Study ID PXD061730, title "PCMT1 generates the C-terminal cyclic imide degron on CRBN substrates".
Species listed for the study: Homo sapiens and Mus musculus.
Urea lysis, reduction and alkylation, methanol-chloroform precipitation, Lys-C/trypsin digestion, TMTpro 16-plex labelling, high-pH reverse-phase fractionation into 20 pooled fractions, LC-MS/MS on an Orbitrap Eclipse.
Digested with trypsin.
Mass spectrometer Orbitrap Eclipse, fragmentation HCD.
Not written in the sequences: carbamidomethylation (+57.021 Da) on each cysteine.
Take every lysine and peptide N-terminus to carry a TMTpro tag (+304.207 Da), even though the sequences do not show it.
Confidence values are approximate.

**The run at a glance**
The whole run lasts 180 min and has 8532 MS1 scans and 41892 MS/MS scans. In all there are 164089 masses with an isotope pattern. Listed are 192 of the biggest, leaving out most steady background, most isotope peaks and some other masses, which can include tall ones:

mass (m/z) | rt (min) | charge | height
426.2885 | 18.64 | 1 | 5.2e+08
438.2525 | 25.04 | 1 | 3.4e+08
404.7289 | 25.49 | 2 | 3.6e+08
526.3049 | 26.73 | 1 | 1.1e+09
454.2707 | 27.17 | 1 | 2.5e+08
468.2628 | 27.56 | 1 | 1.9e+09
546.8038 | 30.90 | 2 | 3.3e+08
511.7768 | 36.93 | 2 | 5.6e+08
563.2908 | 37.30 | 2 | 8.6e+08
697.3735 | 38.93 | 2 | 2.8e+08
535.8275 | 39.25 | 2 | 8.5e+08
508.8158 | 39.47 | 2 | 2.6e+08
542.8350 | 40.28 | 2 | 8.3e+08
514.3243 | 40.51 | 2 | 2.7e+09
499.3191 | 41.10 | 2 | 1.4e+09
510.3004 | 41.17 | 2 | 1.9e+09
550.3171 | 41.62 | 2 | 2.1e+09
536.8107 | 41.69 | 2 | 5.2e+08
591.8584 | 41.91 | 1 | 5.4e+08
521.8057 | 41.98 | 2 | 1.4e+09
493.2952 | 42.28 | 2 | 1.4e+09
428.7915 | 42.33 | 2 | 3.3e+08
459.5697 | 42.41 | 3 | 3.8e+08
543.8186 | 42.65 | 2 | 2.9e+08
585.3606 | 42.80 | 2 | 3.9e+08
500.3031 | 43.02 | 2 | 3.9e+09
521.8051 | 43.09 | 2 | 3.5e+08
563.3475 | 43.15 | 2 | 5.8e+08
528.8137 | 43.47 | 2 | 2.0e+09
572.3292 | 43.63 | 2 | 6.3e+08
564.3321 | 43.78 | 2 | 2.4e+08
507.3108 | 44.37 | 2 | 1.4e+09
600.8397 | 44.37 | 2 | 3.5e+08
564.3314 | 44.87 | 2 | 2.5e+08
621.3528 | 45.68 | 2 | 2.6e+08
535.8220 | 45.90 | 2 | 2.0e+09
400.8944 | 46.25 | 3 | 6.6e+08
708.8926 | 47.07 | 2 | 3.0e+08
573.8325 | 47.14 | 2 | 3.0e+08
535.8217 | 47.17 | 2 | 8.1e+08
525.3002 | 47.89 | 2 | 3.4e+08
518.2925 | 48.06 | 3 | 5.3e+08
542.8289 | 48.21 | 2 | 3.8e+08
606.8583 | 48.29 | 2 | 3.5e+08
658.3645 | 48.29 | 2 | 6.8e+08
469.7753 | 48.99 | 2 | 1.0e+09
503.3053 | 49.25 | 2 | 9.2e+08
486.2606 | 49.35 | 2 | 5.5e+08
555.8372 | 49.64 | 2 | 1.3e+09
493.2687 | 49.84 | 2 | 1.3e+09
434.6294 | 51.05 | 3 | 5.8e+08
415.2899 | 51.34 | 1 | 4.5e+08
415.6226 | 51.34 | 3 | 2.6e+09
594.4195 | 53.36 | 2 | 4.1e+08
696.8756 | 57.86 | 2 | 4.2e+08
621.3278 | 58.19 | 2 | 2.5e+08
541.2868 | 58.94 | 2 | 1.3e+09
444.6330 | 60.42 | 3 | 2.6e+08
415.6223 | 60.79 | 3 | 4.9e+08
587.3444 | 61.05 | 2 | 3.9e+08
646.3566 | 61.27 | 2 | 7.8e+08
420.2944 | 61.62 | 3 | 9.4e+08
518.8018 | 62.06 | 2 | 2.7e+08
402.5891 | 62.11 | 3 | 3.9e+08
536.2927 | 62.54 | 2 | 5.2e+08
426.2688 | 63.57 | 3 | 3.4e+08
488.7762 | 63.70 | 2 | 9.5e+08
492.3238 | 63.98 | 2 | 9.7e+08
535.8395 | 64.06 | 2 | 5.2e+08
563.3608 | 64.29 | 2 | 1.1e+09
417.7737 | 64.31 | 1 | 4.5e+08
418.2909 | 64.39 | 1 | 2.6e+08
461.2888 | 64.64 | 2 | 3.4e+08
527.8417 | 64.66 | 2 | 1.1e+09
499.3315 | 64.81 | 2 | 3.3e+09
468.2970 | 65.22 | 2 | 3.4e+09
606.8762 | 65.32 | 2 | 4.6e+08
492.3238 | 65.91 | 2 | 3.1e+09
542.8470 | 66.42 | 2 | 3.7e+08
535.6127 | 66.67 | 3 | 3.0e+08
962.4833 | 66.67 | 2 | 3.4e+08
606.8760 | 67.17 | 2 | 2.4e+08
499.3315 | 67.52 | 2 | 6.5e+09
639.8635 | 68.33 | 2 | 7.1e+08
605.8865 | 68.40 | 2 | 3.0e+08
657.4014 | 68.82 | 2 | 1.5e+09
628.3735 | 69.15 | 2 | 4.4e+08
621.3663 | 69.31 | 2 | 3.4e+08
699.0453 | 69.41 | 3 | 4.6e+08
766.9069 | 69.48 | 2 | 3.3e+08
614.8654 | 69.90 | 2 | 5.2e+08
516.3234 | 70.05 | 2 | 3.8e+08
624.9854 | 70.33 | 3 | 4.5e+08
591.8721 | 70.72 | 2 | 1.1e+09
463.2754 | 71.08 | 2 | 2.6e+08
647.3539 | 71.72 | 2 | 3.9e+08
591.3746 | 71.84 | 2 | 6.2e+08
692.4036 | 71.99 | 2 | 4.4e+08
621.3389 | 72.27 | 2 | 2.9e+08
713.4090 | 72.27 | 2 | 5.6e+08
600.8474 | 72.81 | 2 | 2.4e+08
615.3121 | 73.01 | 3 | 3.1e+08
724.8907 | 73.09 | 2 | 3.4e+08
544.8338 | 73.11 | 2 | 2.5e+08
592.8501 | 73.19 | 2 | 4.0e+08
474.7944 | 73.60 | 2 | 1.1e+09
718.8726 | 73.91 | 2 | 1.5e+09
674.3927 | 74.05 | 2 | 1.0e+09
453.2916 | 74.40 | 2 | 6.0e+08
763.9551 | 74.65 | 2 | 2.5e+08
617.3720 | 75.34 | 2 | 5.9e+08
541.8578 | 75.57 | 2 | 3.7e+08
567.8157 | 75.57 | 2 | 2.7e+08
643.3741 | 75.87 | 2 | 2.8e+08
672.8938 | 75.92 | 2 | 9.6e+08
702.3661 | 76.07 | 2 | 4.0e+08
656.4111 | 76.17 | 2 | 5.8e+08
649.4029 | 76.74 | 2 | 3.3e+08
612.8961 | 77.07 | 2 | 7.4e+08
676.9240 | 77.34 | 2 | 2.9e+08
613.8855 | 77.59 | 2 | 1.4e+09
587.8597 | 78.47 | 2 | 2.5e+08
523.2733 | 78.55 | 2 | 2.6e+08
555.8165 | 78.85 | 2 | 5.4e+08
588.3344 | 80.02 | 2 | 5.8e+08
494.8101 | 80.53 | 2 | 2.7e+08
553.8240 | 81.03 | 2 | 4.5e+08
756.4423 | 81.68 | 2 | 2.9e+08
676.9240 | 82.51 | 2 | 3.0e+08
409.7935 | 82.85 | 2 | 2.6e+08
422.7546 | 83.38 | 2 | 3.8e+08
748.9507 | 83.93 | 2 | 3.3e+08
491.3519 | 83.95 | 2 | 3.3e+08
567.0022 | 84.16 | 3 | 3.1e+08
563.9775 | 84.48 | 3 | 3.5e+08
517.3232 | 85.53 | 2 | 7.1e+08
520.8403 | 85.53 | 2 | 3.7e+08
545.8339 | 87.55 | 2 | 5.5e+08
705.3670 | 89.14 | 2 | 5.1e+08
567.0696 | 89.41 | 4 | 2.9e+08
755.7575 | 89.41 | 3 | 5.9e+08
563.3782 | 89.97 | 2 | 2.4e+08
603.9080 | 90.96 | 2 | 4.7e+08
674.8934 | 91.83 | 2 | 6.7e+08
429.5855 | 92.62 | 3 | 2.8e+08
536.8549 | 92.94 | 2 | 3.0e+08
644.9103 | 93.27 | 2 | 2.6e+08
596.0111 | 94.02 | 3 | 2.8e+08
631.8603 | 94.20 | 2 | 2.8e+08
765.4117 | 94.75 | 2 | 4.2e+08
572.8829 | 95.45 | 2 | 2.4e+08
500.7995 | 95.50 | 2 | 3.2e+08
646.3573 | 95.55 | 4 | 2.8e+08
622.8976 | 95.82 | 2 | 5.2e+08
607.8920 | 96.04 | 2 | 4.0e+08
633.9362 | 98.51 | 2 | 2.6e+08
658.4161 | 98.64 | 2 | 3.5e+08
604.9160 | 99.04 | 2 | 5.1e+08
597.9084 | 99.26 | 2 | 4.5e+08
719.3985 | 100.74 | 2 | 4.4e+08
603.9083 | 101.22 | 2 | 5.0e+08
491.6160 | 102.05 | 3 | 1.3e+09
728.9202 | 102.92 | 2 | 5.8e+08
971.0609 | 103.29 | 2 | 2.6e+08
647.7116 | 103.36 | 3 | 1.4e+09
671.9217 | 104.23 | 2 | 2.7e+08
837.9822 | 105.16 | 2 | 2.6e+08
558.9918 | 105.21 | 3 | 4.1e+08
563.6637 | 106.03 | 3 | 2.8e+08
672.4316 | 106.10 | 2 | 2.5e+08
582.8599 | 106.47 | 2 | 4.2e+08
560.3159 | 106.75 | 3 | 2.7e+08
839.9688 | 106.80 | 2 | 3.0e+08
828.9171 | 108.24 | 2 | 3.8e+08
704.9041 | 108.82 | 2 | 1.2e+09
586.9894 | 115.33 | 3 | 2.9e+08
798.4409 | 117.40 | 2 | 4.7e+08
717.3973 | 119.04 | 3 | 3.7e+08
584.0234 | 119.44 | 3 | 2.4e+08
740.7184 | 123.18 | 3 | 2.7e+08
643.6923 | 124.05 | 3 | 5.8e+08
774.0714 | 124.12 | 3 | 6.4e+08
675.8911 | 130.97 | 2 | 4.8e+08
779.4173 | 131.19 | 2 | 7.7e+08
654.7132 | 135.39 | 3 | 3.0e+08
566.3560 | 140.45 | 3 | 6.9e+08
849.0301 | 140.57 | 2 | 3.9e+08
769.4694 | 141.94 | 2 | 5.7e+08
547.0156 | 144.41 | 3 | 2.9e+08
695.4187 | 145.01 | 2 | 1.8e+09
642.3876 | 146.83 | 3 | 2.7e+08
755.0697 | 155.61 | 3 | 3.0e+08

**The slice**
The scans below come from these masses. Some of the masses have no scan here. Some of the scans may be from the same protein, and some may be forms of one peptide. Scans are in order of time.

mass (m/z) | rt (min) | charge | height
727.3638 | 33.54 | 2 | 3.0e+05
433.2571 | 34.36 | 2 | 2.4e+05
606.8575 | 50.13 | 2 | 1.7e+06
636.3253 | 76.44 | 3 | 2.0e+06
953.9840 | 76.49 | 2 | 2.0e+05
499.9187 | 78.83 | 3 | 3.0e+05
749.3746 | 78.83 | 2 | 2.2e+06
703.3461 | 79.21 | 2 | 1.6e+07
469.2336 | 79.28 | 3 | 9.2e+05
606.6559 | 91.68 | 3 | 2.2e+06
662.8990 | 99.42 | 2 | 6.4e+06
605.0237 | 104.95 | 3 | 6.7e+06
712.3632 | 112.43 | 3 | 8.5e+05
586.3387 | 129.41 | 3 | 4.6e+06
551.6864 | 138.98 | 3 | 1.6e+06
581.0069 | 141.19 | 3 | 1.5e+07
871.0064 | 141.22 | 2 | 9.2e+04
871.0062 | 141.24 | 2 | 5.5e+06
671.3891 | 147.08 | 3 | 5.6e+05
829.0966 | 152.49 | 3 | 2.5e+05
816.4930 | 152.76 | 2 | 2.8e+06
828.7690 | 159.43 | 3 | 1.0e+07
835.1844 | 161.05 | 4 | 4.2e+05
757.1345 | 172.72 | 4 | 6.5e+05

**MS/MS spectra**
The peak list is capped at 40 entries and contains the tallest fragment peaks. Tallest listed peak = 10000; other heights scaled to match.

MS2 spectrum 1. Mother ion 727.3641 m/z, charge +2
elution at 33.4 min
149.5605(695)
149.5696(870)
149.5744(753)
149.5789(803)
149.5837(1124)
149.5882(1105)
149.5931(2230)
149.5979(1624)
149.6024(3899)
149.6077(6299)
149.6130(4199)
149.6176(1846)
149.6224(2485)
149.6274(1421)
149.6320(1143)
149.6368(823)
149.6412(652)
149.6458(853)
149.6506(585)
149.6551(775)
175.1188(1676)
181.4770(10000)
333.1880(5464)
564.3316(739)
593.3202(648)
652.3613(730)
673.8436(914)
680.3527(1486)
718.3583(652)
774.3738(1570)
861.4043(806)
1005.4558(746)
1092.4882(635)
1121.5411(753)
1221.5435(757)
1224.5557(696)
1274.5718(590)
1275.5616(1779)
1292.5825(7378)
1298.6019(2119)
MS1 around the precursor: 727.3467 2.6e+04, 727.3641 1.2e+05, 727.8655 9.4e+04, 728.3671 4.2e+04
Fragment matches: y1 175.1188, y3 333.1880, b4 593.3202, a5 652.3613, b5 680.3527, prec-18^2 718.3583, y8 774.3738, y9 861.4043, y11 1005.4558, y12 1092.4882, b10 1121.5411
Top candidate: GSGSSPGATDASR
ID confidence: 0.99
Next best: none found

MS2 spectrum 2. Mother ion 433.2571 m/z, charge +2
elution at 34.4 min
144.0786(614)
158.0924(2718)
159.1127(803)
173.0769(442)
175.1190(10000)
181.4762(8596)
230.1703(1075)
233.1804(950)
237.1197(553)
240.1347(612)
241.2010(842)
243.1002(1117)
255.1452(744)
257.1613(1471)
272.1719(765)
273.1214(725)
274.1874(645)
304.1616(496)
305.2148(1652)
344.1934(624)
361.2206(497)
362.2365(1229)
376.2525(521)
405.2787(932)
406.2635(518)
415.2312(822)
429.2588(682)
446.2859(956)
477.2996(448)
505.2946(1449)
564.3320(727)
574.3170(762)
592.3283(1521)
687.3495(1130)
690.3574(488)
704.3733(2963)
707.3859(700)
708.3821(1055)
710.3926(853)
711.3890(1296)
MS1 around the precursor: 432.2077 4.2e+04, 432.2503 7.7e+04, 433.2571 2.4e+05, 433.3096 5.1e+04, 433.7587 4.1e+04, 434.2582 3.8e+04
Fragment matches: no ion series assigned
Top candidate: none found

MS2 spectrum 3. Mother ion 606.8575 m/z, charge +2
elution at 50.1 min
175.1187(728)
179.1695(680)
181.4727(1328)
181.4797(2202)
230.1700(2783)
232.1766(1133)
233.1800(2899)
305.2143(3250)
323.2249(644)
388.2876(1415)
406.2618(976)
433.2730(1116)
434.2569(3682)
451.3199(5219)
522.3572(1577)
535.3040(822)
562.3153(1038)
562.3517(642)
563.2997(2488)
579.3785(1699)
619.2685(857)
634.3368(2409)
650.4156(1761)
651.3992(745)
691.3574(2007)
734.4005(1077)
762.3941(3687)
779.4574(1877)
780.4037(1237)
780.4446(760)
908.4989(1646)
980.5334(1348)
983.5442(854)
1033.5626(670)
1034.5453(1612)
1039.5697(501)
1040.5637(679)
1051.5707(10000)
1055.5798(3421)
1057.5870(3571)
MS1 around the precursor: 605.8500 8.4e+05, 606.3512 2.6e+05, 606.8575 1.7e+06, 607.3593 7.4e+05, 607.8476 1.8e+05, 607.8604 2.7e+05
Fragment matches: no ion series assigned
Top candidate: no confident match

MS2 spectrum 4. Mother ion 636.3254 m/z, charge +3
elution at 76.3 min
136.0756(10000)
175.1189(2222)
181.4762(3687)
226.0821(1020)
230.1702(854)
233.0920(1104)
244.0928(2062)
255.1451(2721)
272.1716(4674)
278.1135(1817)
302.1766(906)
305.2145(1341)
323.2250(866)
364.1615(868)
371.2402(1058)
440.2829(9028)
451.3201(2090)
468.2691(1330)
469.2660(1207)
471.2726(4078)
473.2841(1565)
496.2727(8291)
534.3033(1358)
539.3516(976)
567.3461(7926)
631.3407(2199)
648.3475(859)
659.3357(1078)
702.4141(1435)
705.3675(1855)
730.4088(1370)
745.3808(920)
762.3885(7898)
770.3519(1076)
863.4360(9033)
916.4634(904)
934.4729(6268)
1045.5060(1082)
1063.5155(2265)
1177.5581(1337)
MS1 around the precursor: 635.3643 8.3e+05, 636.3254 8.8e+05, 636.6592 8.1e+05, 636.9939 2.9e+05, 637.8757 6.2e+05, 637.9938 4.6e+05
Fragment matches: immonium Y 136.0756, y1 175.1189, int(NE-18) 226.0821, int(NE) 244.0928, y2-17 255.1451, y2 272.1716, int(YN) 278.1135, cleaved tag 305.2145, y3 371.2402, y4 534.3033, a2 539.3516, b2 567.3461, y5 648.3475, a3 702.4141, y6 705.3675, b3 730.4088, y7 762.3885, y8 863.4360, y9-18 916.4634, y9 934.4729, y10-18 1045.5060, y10 1063.5155, y11 1177.5581
Top candidate: VYYNEATGGNYVPR
ID confidence: 0.99
Next best: none found

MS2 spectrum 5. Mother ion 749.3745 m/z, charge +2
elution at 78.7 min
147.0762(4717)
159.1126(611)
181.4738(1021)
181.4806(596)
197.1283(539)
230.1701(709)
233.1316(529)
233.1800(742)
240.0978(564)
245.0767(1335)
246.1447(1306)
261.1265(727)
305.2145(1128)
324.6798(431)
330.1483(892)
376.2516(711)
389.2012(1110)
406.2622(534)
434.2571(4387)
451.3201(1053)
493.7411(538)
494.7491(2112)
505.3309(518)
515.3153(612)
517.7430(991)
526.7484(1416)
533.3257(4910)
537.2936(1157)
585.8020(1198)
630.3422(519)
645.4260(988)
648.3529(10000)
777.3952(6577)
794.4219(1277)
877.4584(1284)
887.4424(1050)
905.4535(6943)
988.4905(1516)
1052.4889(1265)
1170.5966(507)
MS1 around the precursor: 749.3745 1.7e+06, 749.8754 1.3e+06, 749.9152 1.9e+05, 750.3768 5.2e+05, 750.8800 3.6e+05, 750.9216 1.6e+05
Fragment matches: y1 147.0762, int(M(+15.99)L-28) 233.1316, int(DE) 245.0767, y2 246.1447, int(M(+15.99)L) 261.1265, cleaved tag 305.2145, a1 406.2622, b1 434.2571, a2 505.3309, b2-18 515.3153, b2 533.3257, b3-18 630.3422, b3 648.3529, b4 777.3952, a5 877.4584, b5-18 887.4424, b5 905.4535, b6-64 988.4905, b6 1052.4889
Top candidate: EVDEQM(+15.99)LSVQ
ID confidence: 0.99
Next best: none found

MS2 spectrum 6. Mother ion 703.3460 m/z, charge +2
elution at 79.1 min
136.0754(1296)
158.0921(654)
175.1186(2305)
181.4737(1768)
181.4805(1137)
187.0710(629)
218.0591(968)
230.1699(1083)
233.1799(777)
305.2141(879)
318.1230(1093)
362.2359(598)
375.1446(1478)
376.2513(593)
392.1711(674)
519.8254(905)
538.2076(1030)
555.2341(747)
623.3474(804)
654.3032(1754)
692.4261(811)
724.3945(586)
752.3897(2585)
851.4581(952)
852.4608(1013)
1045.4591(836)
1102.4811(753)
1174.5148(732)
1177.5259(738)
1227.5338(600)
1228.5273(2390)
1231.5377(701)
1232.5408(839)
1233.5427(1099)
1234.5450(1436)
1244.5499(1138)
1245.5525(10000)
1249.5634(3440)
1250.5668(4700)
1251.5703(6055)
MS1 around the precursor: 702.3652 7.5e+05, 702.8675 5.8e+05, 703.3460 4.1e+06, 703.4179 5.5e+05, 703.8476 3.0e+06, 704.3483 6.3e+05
Fragment matches: immonium Y 136.0754, y1-17 158.0921, y1 175.1186, cleaved tag 305.2141, y2-17 318.1230, b1 362.2359, y3-17 375.1446, y3 392.1711, y4-17 538.2076, y4 555.2341, b4 623.3474, y5 654.3032, a5 724.3945, b5 752.3897, b6 851.4581, b6 isotope 852.4608
Top candidate: GGFGEVYGCR
ID confidence: 0.99
Next best: none found

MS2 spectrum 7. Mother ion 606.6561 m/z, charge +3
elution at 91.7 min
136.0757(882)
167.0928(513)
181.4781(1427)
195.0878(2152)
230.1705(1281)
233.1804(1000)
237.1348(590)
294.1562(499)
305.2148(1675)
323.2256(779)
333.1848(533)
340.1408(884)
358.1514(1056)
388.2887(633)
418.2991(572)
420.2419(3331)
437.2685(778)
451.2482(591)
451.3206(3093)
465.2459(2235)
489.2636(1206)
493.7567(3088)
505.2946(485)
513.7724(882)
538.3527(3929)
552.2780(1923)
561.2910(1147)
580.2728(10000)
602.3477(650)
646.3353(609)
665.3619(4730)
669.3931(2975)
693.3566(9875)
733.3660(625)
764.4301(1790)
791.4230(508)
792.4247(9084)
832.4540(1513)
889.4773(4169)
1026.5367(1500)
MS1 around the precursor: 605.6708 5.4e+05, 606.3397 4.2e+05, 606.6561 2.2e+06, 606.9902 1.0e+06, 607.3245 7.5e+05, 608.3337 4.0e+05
Fragment matches: immonium Y 136.0757, int(HG-28) 167.0928, int(HG) 195.0878, int(VH) 237.1348, int(VHG) 294.1562, cleaved tag 305.2148, int(HGY) 358.1514, b1 420.2419, y1 451.3206, b5^2 465.2459, b6^2 493.7567, y6^2 513.7724, y2 538.3527, a2 552.2780, b2 580.2728, a3 665.3619, y3 669.3931, b3 693.3566, a4 764.4301, b4 792.4247, y4 832.4540, y5 889.4773, y6 1026.5367
Top candidate: DCIVHGYMSK
ID confidence: 0.99
Next best: none found

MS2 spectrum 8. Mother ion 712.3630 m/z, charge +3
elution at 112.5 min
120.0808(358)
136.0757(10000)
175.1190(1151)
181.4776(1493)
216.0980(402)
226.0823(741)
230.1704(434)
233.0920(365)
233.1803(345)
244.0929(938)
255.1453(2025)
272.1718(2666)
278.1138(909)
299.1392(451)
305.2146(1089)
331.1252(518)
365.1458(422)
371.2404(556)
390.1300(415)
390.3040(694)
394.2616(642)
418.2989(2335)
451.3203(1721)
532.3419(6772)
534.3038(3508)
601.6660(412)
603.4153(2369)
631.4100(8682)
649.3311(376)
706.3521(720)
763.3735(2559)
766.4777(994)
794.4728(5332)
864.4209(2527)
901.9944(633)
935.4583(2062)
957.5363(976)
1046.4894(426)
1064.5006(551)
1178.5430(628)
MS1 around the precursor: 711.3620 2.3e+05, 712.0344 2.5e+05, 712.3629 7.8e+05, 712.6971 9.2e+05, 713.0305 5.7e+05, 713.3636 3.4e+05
Compared with scan 4, this peptide measures about 228.11 Da heavier. Recurring here: scan 4's y1, y2, y3 and y4.
Fragment matches: immonium Y 136.0757, y1 175.1190, int(TGG) 216.0980, int(NE-18) 226.0823, int(NE) 244.0929, y2-17 255.1453, y2 272.1718, int(YN) 278.1138, cleaved tag 305.2146, int(TGGN(+0.98)) 331.1252, y3 371.2404, a1 390.3040, b1 418.2989, b2 532.3419, y4 534.3038, a3 603.4153, b3 631.4100, y5 649.3311, y6 706.3521, y7 763.3735, a4 766.4777, b4 794.4728, y8 864.4209, y9 935.4583, b5 957.5363, y10-18 1046.4894, y10 1064.5006, y11 1178.5430
Top candidate: INVYYNEATGGN(+0.98)YVPR
ID confidence: 0.99
Next best: none found

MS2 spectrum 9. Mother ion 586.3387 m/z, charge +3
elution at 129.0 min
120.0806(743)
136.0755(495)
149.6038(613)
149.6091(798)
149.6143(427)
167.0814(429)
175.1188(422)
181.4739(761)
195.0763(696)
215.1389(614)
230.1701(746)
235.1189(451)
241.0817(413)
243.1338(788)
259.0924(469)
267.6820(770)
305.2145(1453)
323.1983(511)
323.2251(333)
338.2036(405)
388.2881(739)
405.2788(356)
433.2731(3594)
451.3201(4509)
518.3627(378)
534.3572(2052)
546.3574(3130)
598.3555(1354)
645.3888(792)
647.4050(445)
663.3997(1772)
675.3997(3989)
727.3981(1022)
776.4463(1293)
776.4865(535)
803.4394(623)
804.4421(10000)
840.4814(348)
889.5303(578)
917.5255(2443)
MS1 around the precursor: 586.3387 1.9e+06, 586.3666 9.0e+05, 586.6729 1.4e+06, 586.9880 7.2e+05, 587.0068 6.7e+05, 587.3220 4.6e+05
Fragment matches: int(LE-28) 215.1389, int(EE-18) 241.0817, int(LE) 243.1338, int(EE) 259.0924, cleaved tag 305.2145, a1 405.2788, b1 433.2731, y1 451.3201, a2 518.3627, y2-64 534.3572, b2 546.3574, y2 598.3555, a3 647.4050, y3-64 663.3997, b3 675.3997, y3 727.3981, a4 776.4463, y4-64 776.4865, b4 804.4421, y4 840.4814, a5 889.5303, b5 917.5255
Top candidate: QLEEILEM(+15.99)K
ID confidence: 0.99
Next best: none found

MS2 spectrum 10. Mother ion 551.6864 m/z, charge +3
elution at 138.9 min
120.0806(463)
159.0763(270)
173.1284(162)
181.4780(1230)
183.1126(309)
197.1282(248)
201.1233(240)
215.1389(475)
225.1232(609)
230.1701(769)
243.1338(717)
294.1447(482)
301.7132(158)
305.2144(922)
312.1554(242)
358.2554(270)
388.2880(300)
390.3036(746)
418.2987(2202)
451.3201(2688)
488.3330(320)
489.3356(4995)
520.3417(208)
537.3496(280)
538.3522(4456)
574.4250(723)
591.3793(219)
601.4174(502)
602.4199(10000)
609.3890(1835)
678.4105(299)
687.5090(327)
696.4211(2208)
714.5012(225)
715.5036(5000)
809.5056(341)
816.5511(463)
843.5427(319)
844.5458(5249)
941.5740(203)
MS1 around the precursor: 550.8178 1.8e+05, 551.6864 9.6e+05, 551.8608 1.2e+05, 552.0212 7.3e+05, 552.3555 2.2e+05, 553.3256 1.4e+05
Fragment matches: int(SA) 159.0763, int(LS-28) 173.1284, int(LS-18) 183.1126, int(LS) 201.1233, int(LE-28) 215.1389, int(LE-18) 225.1232, int(LE) 243.1338, cleaved tag 305.2144, a1 390.3036, b1 418.2987, y1 451.3201, b2 489.3356, y2-18 520.3417, y2 538.3522, a3 574.4250, y3-18 591.3793, b3 602.4199, y3 609.3890, y4-18 678.4105, a4 687.5090, y4 696.4211, b4 715.5036, y5 809.5056, a5 816.5511, b5 844.5458
Top candidate: IALLELSASK
ID confidence: 0.99
Next best: none found

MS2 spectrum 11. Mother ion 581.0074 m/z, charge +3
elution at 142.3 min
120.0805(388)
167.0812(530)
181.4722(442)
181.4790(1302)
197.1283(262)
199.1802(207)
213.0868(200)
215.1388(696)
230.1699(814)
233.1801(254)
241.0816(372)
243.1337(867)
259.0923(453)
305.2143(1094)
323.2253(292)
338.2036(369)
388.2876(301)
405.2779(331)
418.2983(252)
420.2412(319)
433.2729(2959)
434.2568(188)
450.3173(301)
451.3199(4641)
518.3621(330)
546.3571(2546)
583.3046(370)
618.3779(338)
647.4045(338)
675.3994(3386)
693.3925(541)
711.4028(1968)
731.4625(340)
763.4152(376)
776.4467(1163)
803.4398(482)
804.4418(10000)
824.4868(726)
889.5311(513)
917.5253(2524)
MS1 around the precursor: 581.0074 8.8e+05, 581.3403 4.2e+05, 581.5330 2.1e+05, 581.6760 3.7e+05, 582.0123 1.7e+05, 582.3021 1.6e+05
Relative to scan 9, the neutral mass is about 15.99 Da lighter. Shared peaks include scan 9's b1, b2, b3, b4, b5 and y1. Moved by the same mass: scan 9's y3 to 711.4028, y4 to 824.4868.
Fragment matches: int(LE-28) 215.1388, int(EE-18) 241.0816, int(LE) 243.1337, int(EE) 259.0923, cleaved tag 305.2143, a1 405.2779, b1 433.2729, y1 451.3199, a2 518.3621, b2 546.3571, a3 647.4045, b3 675.3994, y3-18 693.3925, y3 711.4028, a4 776.4467, b4 804.4418, y4 824.4868, a5 889.5311, b5 917.5253
Top candidate: QLEEILEMK
ID confidence: 0.99
Next best: none found

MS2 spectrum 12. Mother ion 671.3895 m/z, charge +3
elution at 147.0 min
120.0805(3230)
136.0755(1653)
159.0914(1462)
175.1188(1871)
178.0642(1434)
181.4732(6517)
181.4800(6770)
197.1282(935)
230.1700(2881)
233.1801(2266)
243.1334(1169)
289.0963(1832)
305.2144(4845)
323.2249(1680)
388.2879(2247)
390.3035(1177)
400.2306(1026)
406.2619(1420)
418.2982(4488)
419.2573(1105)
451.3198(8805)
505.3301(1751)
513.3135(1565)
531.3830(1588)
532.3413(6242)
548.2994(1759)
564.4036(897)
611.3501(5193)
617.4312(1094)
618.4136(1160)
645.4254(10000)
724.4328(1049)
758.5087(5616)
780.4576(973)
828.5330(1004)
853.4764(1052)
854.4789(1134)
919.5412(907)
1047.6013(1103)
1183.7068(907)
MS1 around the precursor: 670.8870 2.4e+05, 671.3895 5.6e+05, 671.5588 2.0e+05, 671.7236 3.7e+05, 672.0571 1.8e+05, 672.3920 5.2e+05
Fragment matches: int(IE) 243.1334, int(CQ) 289.0963, cleaved tag 305.2144, a1 390.3035, b1 418.2982, y1 451.3198, b2 532.3413, y2 611.3501, a3 617.4312, b3 645.4254, y3 724.4328, b4 758.5087, y4 853.4764, y4 isotope 854.4789
Top candidate: INLLCQIEICK
ID confidence: 0.99
Next best: none found

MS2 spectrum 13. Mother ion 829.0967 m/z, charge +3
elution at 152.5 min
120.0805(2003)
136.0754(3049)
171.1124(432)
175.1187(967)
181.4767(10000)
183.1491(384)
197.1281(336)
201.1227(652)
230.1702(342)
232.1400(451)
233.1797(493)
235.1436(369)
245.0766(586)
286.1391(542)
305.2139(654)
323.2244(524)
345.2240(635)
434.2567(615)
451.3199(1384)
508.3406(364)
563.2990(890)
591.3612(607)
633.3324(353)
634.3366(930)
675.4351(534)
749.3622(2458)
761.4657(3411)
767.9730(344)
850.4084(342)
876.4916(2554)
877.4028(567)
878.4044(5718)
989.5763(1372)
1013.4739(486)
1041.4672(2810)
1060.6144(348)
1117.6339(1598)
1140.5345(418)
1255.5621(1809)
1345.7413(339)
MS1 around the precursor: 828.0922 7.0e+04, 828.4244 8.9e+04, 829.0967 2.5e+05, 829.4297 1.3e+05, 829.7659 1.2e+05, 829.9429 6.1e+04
Fragment matches: immonium F 120.0805, immonium Y 136.0754, int(IG) 171.1124, y1 175.1187, y2 232.1400, int(DE) 245.0766, int(DIG) 286.1391, cleaved tag 305.2139, y3 345.2240, b1 434.2567, b2 563.2990, y5 591.3612, b3 634.3366, b4 749.3622, y7 761.4657, a5 850.4084, y8 876.4916, b5 878.4044, y9 989.5763, a6 1013.4739, b6 1041.4672, y10 1060.6144, y11 1117.6339, b7 1140.5345, b8 1255.5621, y13 1345.7413
Top candidate: EEADEYVDIGALN(+0.98)GIFVLGR
ID confidence: 0.99
Next best: none found

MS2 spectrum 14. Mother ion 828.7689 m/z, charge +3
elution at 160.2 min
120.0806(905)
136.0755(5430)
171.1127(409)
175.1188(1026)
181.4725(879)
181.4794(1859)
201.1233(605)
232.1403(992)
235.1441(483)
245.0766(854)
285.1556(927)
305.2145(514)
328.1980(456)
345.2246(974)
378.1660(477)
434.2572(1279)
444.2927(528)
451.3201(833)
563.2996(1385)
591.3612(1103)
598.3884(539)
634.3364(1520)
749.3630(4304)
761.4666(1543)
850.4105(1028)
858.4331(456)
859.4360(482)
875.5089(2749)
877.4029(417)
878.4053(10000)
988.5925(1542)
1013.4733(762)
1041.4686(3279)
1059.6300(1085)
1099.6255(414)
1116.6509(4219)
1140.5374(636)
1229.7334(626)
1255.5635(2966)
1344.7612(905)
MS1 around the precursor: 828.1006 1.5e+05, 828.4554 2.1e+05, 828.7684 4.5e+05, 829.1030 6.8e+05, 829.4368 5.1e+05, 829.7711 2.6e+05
Against scan 13, the neutral mass is about 0.98 Da lighter. The peaks in common include that scan's b6, b7, b8, y1, y2, y3, y5 and y7. Moved by the same mass: scan 13's y8 to 875.5089, y9 to 988.5925, y10 to 1059.6300, y11 to 1116.6509, y13 to 1344.7612.
Fragment matches: immonium F 120.0806, immonium Y 136.0755, int(IG) 171.1127, y1 175.1188, y2 232.1403, int(DE) 245.0766, int(LNG) 285.1556, cleaved tag 305.2145, y3-17 328.1980, y3 345.2246, int(YVD) 378.1660, b1 434.2572, y4 444.2927, b2 563.2996, y5 591.3612, b3 634.3364, b4 749.3630, y7 761.4666, a5 850.4105, y8 875.5089, b5 878.4053, y9 988.5925, a6 1013.4733, b6 1041.4686, y10 1059.6300, y11-17 1099.6255, y11 1116.6509, b7 1140.5374, y12 1229.7334, b8 1255.5635, y13 1344.7612
Top candidate: EEADEYVDIGALNGIFVLGR
ID confidence: 0.99
Next best: none found

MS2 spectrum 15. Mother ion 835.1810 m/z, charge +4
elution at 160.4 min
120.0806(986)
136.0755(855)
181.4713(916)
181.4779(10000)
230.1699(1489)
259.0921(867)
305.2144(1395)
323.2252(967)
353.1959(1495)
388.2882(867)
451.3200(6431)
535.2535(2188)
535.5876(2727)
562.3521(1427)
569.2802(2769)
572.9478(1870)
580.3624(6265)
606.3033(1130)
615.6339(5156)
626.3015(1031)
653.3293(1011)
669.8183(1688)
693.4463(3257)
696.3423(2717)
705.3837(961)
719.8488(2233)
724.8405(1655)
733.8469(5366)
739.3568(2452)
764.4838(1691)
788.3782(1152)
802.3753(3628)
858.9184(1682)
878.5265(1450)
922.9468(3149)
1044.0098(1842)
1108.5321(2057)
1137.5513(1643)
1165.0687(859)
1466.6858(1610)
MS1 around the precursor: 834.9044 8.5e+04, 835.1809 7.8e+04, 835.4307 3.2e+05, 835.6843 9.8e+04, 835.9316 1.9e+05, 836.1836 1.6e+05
Fragment matches: int(EE) 259.0921, cleaved tag 305.2144, b3^2 353.1959, y1 451.3200, b11^3 535.2535, b11^3 isotope 535.5876, y2-18 562.3521, b7^2 569.2802, b12^3 572.9478, y2 580.3624, b13^3 615.6339, b8^2 626.3015, b14^3 653.3293, b9^2 669.8183, y3 693.4463, b15^3 696.3423, b3 705.3837, b10-18^2 724.8405, b10^2 733.8469, b16^3 739.3568, y4 764.4838, b11^2 802.3753, b12^2 858.9184, y5 878.5265, b13^2 922.9468, b15^2 1044.0098, b16^2 1108.5321, b7 1137.5513, b17^2 1165.0687, b10 1466.6858
Top candidate: REDSMVDNSQHLQIEELMNALEK
ID confidence: 0.99
Next best: none found

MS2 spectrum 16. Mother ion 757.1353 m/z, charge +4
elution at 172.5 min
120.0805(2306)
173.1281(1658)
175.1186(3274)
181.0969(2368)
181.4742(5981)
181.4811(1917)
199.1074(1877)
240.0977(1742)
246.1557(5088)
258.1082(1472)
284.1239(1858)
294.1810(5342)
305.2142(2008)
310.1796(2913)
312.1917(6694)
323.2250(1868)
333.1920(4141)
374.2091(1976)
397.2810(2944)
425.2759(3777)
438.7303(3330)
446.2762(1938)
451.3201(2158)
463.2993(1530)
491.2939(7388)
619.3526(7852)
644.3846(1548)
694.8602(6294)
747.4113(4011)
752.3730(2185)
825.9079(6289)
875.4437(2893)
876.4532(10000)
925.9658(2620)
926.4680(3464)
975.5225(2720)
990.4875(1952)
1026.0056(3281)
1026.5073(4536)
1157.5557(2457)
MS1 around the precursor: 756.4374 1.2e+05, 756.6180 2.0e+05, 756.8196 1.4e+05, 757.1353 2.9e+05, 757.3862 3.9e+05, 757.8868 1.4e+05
Fragment matches: immonium F 120.0805, y1 175.1186, int(QE-18) 240.0977, y2 246.1557, int(QE) 258.1082, cleaved tag 305.2142, a1 463.2993, b1 491.2939, b2 619.3526, y5 644.3846, y12^2 694.8602, b3 747.4113, y13^2 752.3730, y14^2 825.9079, y15^2 875.4437, b4 876.4532, y16^2 925.9658, y16^2 isotope 926.4680, b5 975.5225, y17^2 990.4875, y18^2 1026.0056, y18^2 isotope 1026.5073, y10-17 1157.5557
Top candidate: WQQEVAETVFDTINAETDRLEAR
ID confidence: 0.99
Next best: none found

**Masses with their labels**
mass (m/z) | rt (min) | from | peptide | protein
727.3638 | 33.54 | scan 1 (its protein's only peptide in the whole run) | GSGSSPGATDASR | Ppm1m (rests on one peptide)
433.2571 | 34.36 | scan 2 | unknown | -
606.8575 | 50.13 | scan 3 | unknown | -
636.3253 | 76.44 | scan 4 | VYYNEATGGNYVPR | Tubb4a
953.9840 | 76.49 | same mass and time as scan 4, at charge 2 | VYYNEATGGNYVPR | Tubb4a
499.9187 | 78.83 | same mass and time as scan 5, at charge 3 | EVDEQM(+15.99)LSVQ | Tubb4a
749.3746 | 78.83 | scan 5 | EVDEQM(+15.99)LSVQ | Tubb4a
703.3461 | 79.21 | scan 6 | GGFGEVYGCR | Grk2 (or a close relative)
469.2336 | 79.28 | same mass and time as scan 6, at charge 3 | GGFGEVYGCR | Grk2 (or a close relative)
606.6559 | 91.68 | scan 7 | DCIVHGYMSK | Grk2
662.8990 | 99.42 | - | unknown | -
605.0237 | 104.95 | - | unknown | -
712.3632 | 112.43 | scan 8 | INVYYNEATGGN(+0.98)YVPR | Tubb4a
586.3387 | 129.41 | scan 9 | QLEEILEM(+15.99)K | Erc2
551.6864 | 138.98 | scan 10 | IALLELSASK | Erc2
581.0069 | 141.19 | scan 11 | QLEEILEMK | Erc2
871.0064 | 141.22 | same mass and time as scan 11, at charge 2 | QLEEILEMK | Erc2
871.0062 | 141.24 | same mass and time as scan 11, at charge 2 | QLEEILEMK | Erc2
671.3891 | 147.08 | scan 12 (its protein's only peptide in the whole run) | INLLCQIEICK | Lifr (rests on one peptide)
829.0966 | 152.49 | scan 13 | EEADEYVDIGALN(+0.98)GIFVLGR | Acly
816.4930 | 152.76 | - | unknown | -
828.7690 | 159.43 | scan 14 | EEADEYVDIGALNGIFVLGR | Acly
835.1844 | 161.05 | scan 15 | REDSMVDNSQHLQIEELMNALEK | Erc2
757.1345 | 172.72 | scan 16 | WQQEVAETVFDTINAETDRLEAR | Grk2

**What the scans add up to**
- Scans 4, 5 and 8: 3 peptides of Tubulin beta-4A chain (Tubb4a, Q9D6F9). These scans cover residues 47-62 and 325-334 of its 444 residues.
- Scans 6, 7 and 16: 3 peptides of Beta-adrenergic receptor kinase 1 (Grk2, Q99MK8). These scans cover residues 200-209, 517-539 and 558-567 of its 689 residues. 1 of the peptides could also come from a close relative.
- Scans 9, 10, 11 and 15: 3 peptides of ERC protein 2 (Erc2, Q6PH08). These scans cover residues 789-811, 847-855 and 870-879 of its 957 residues.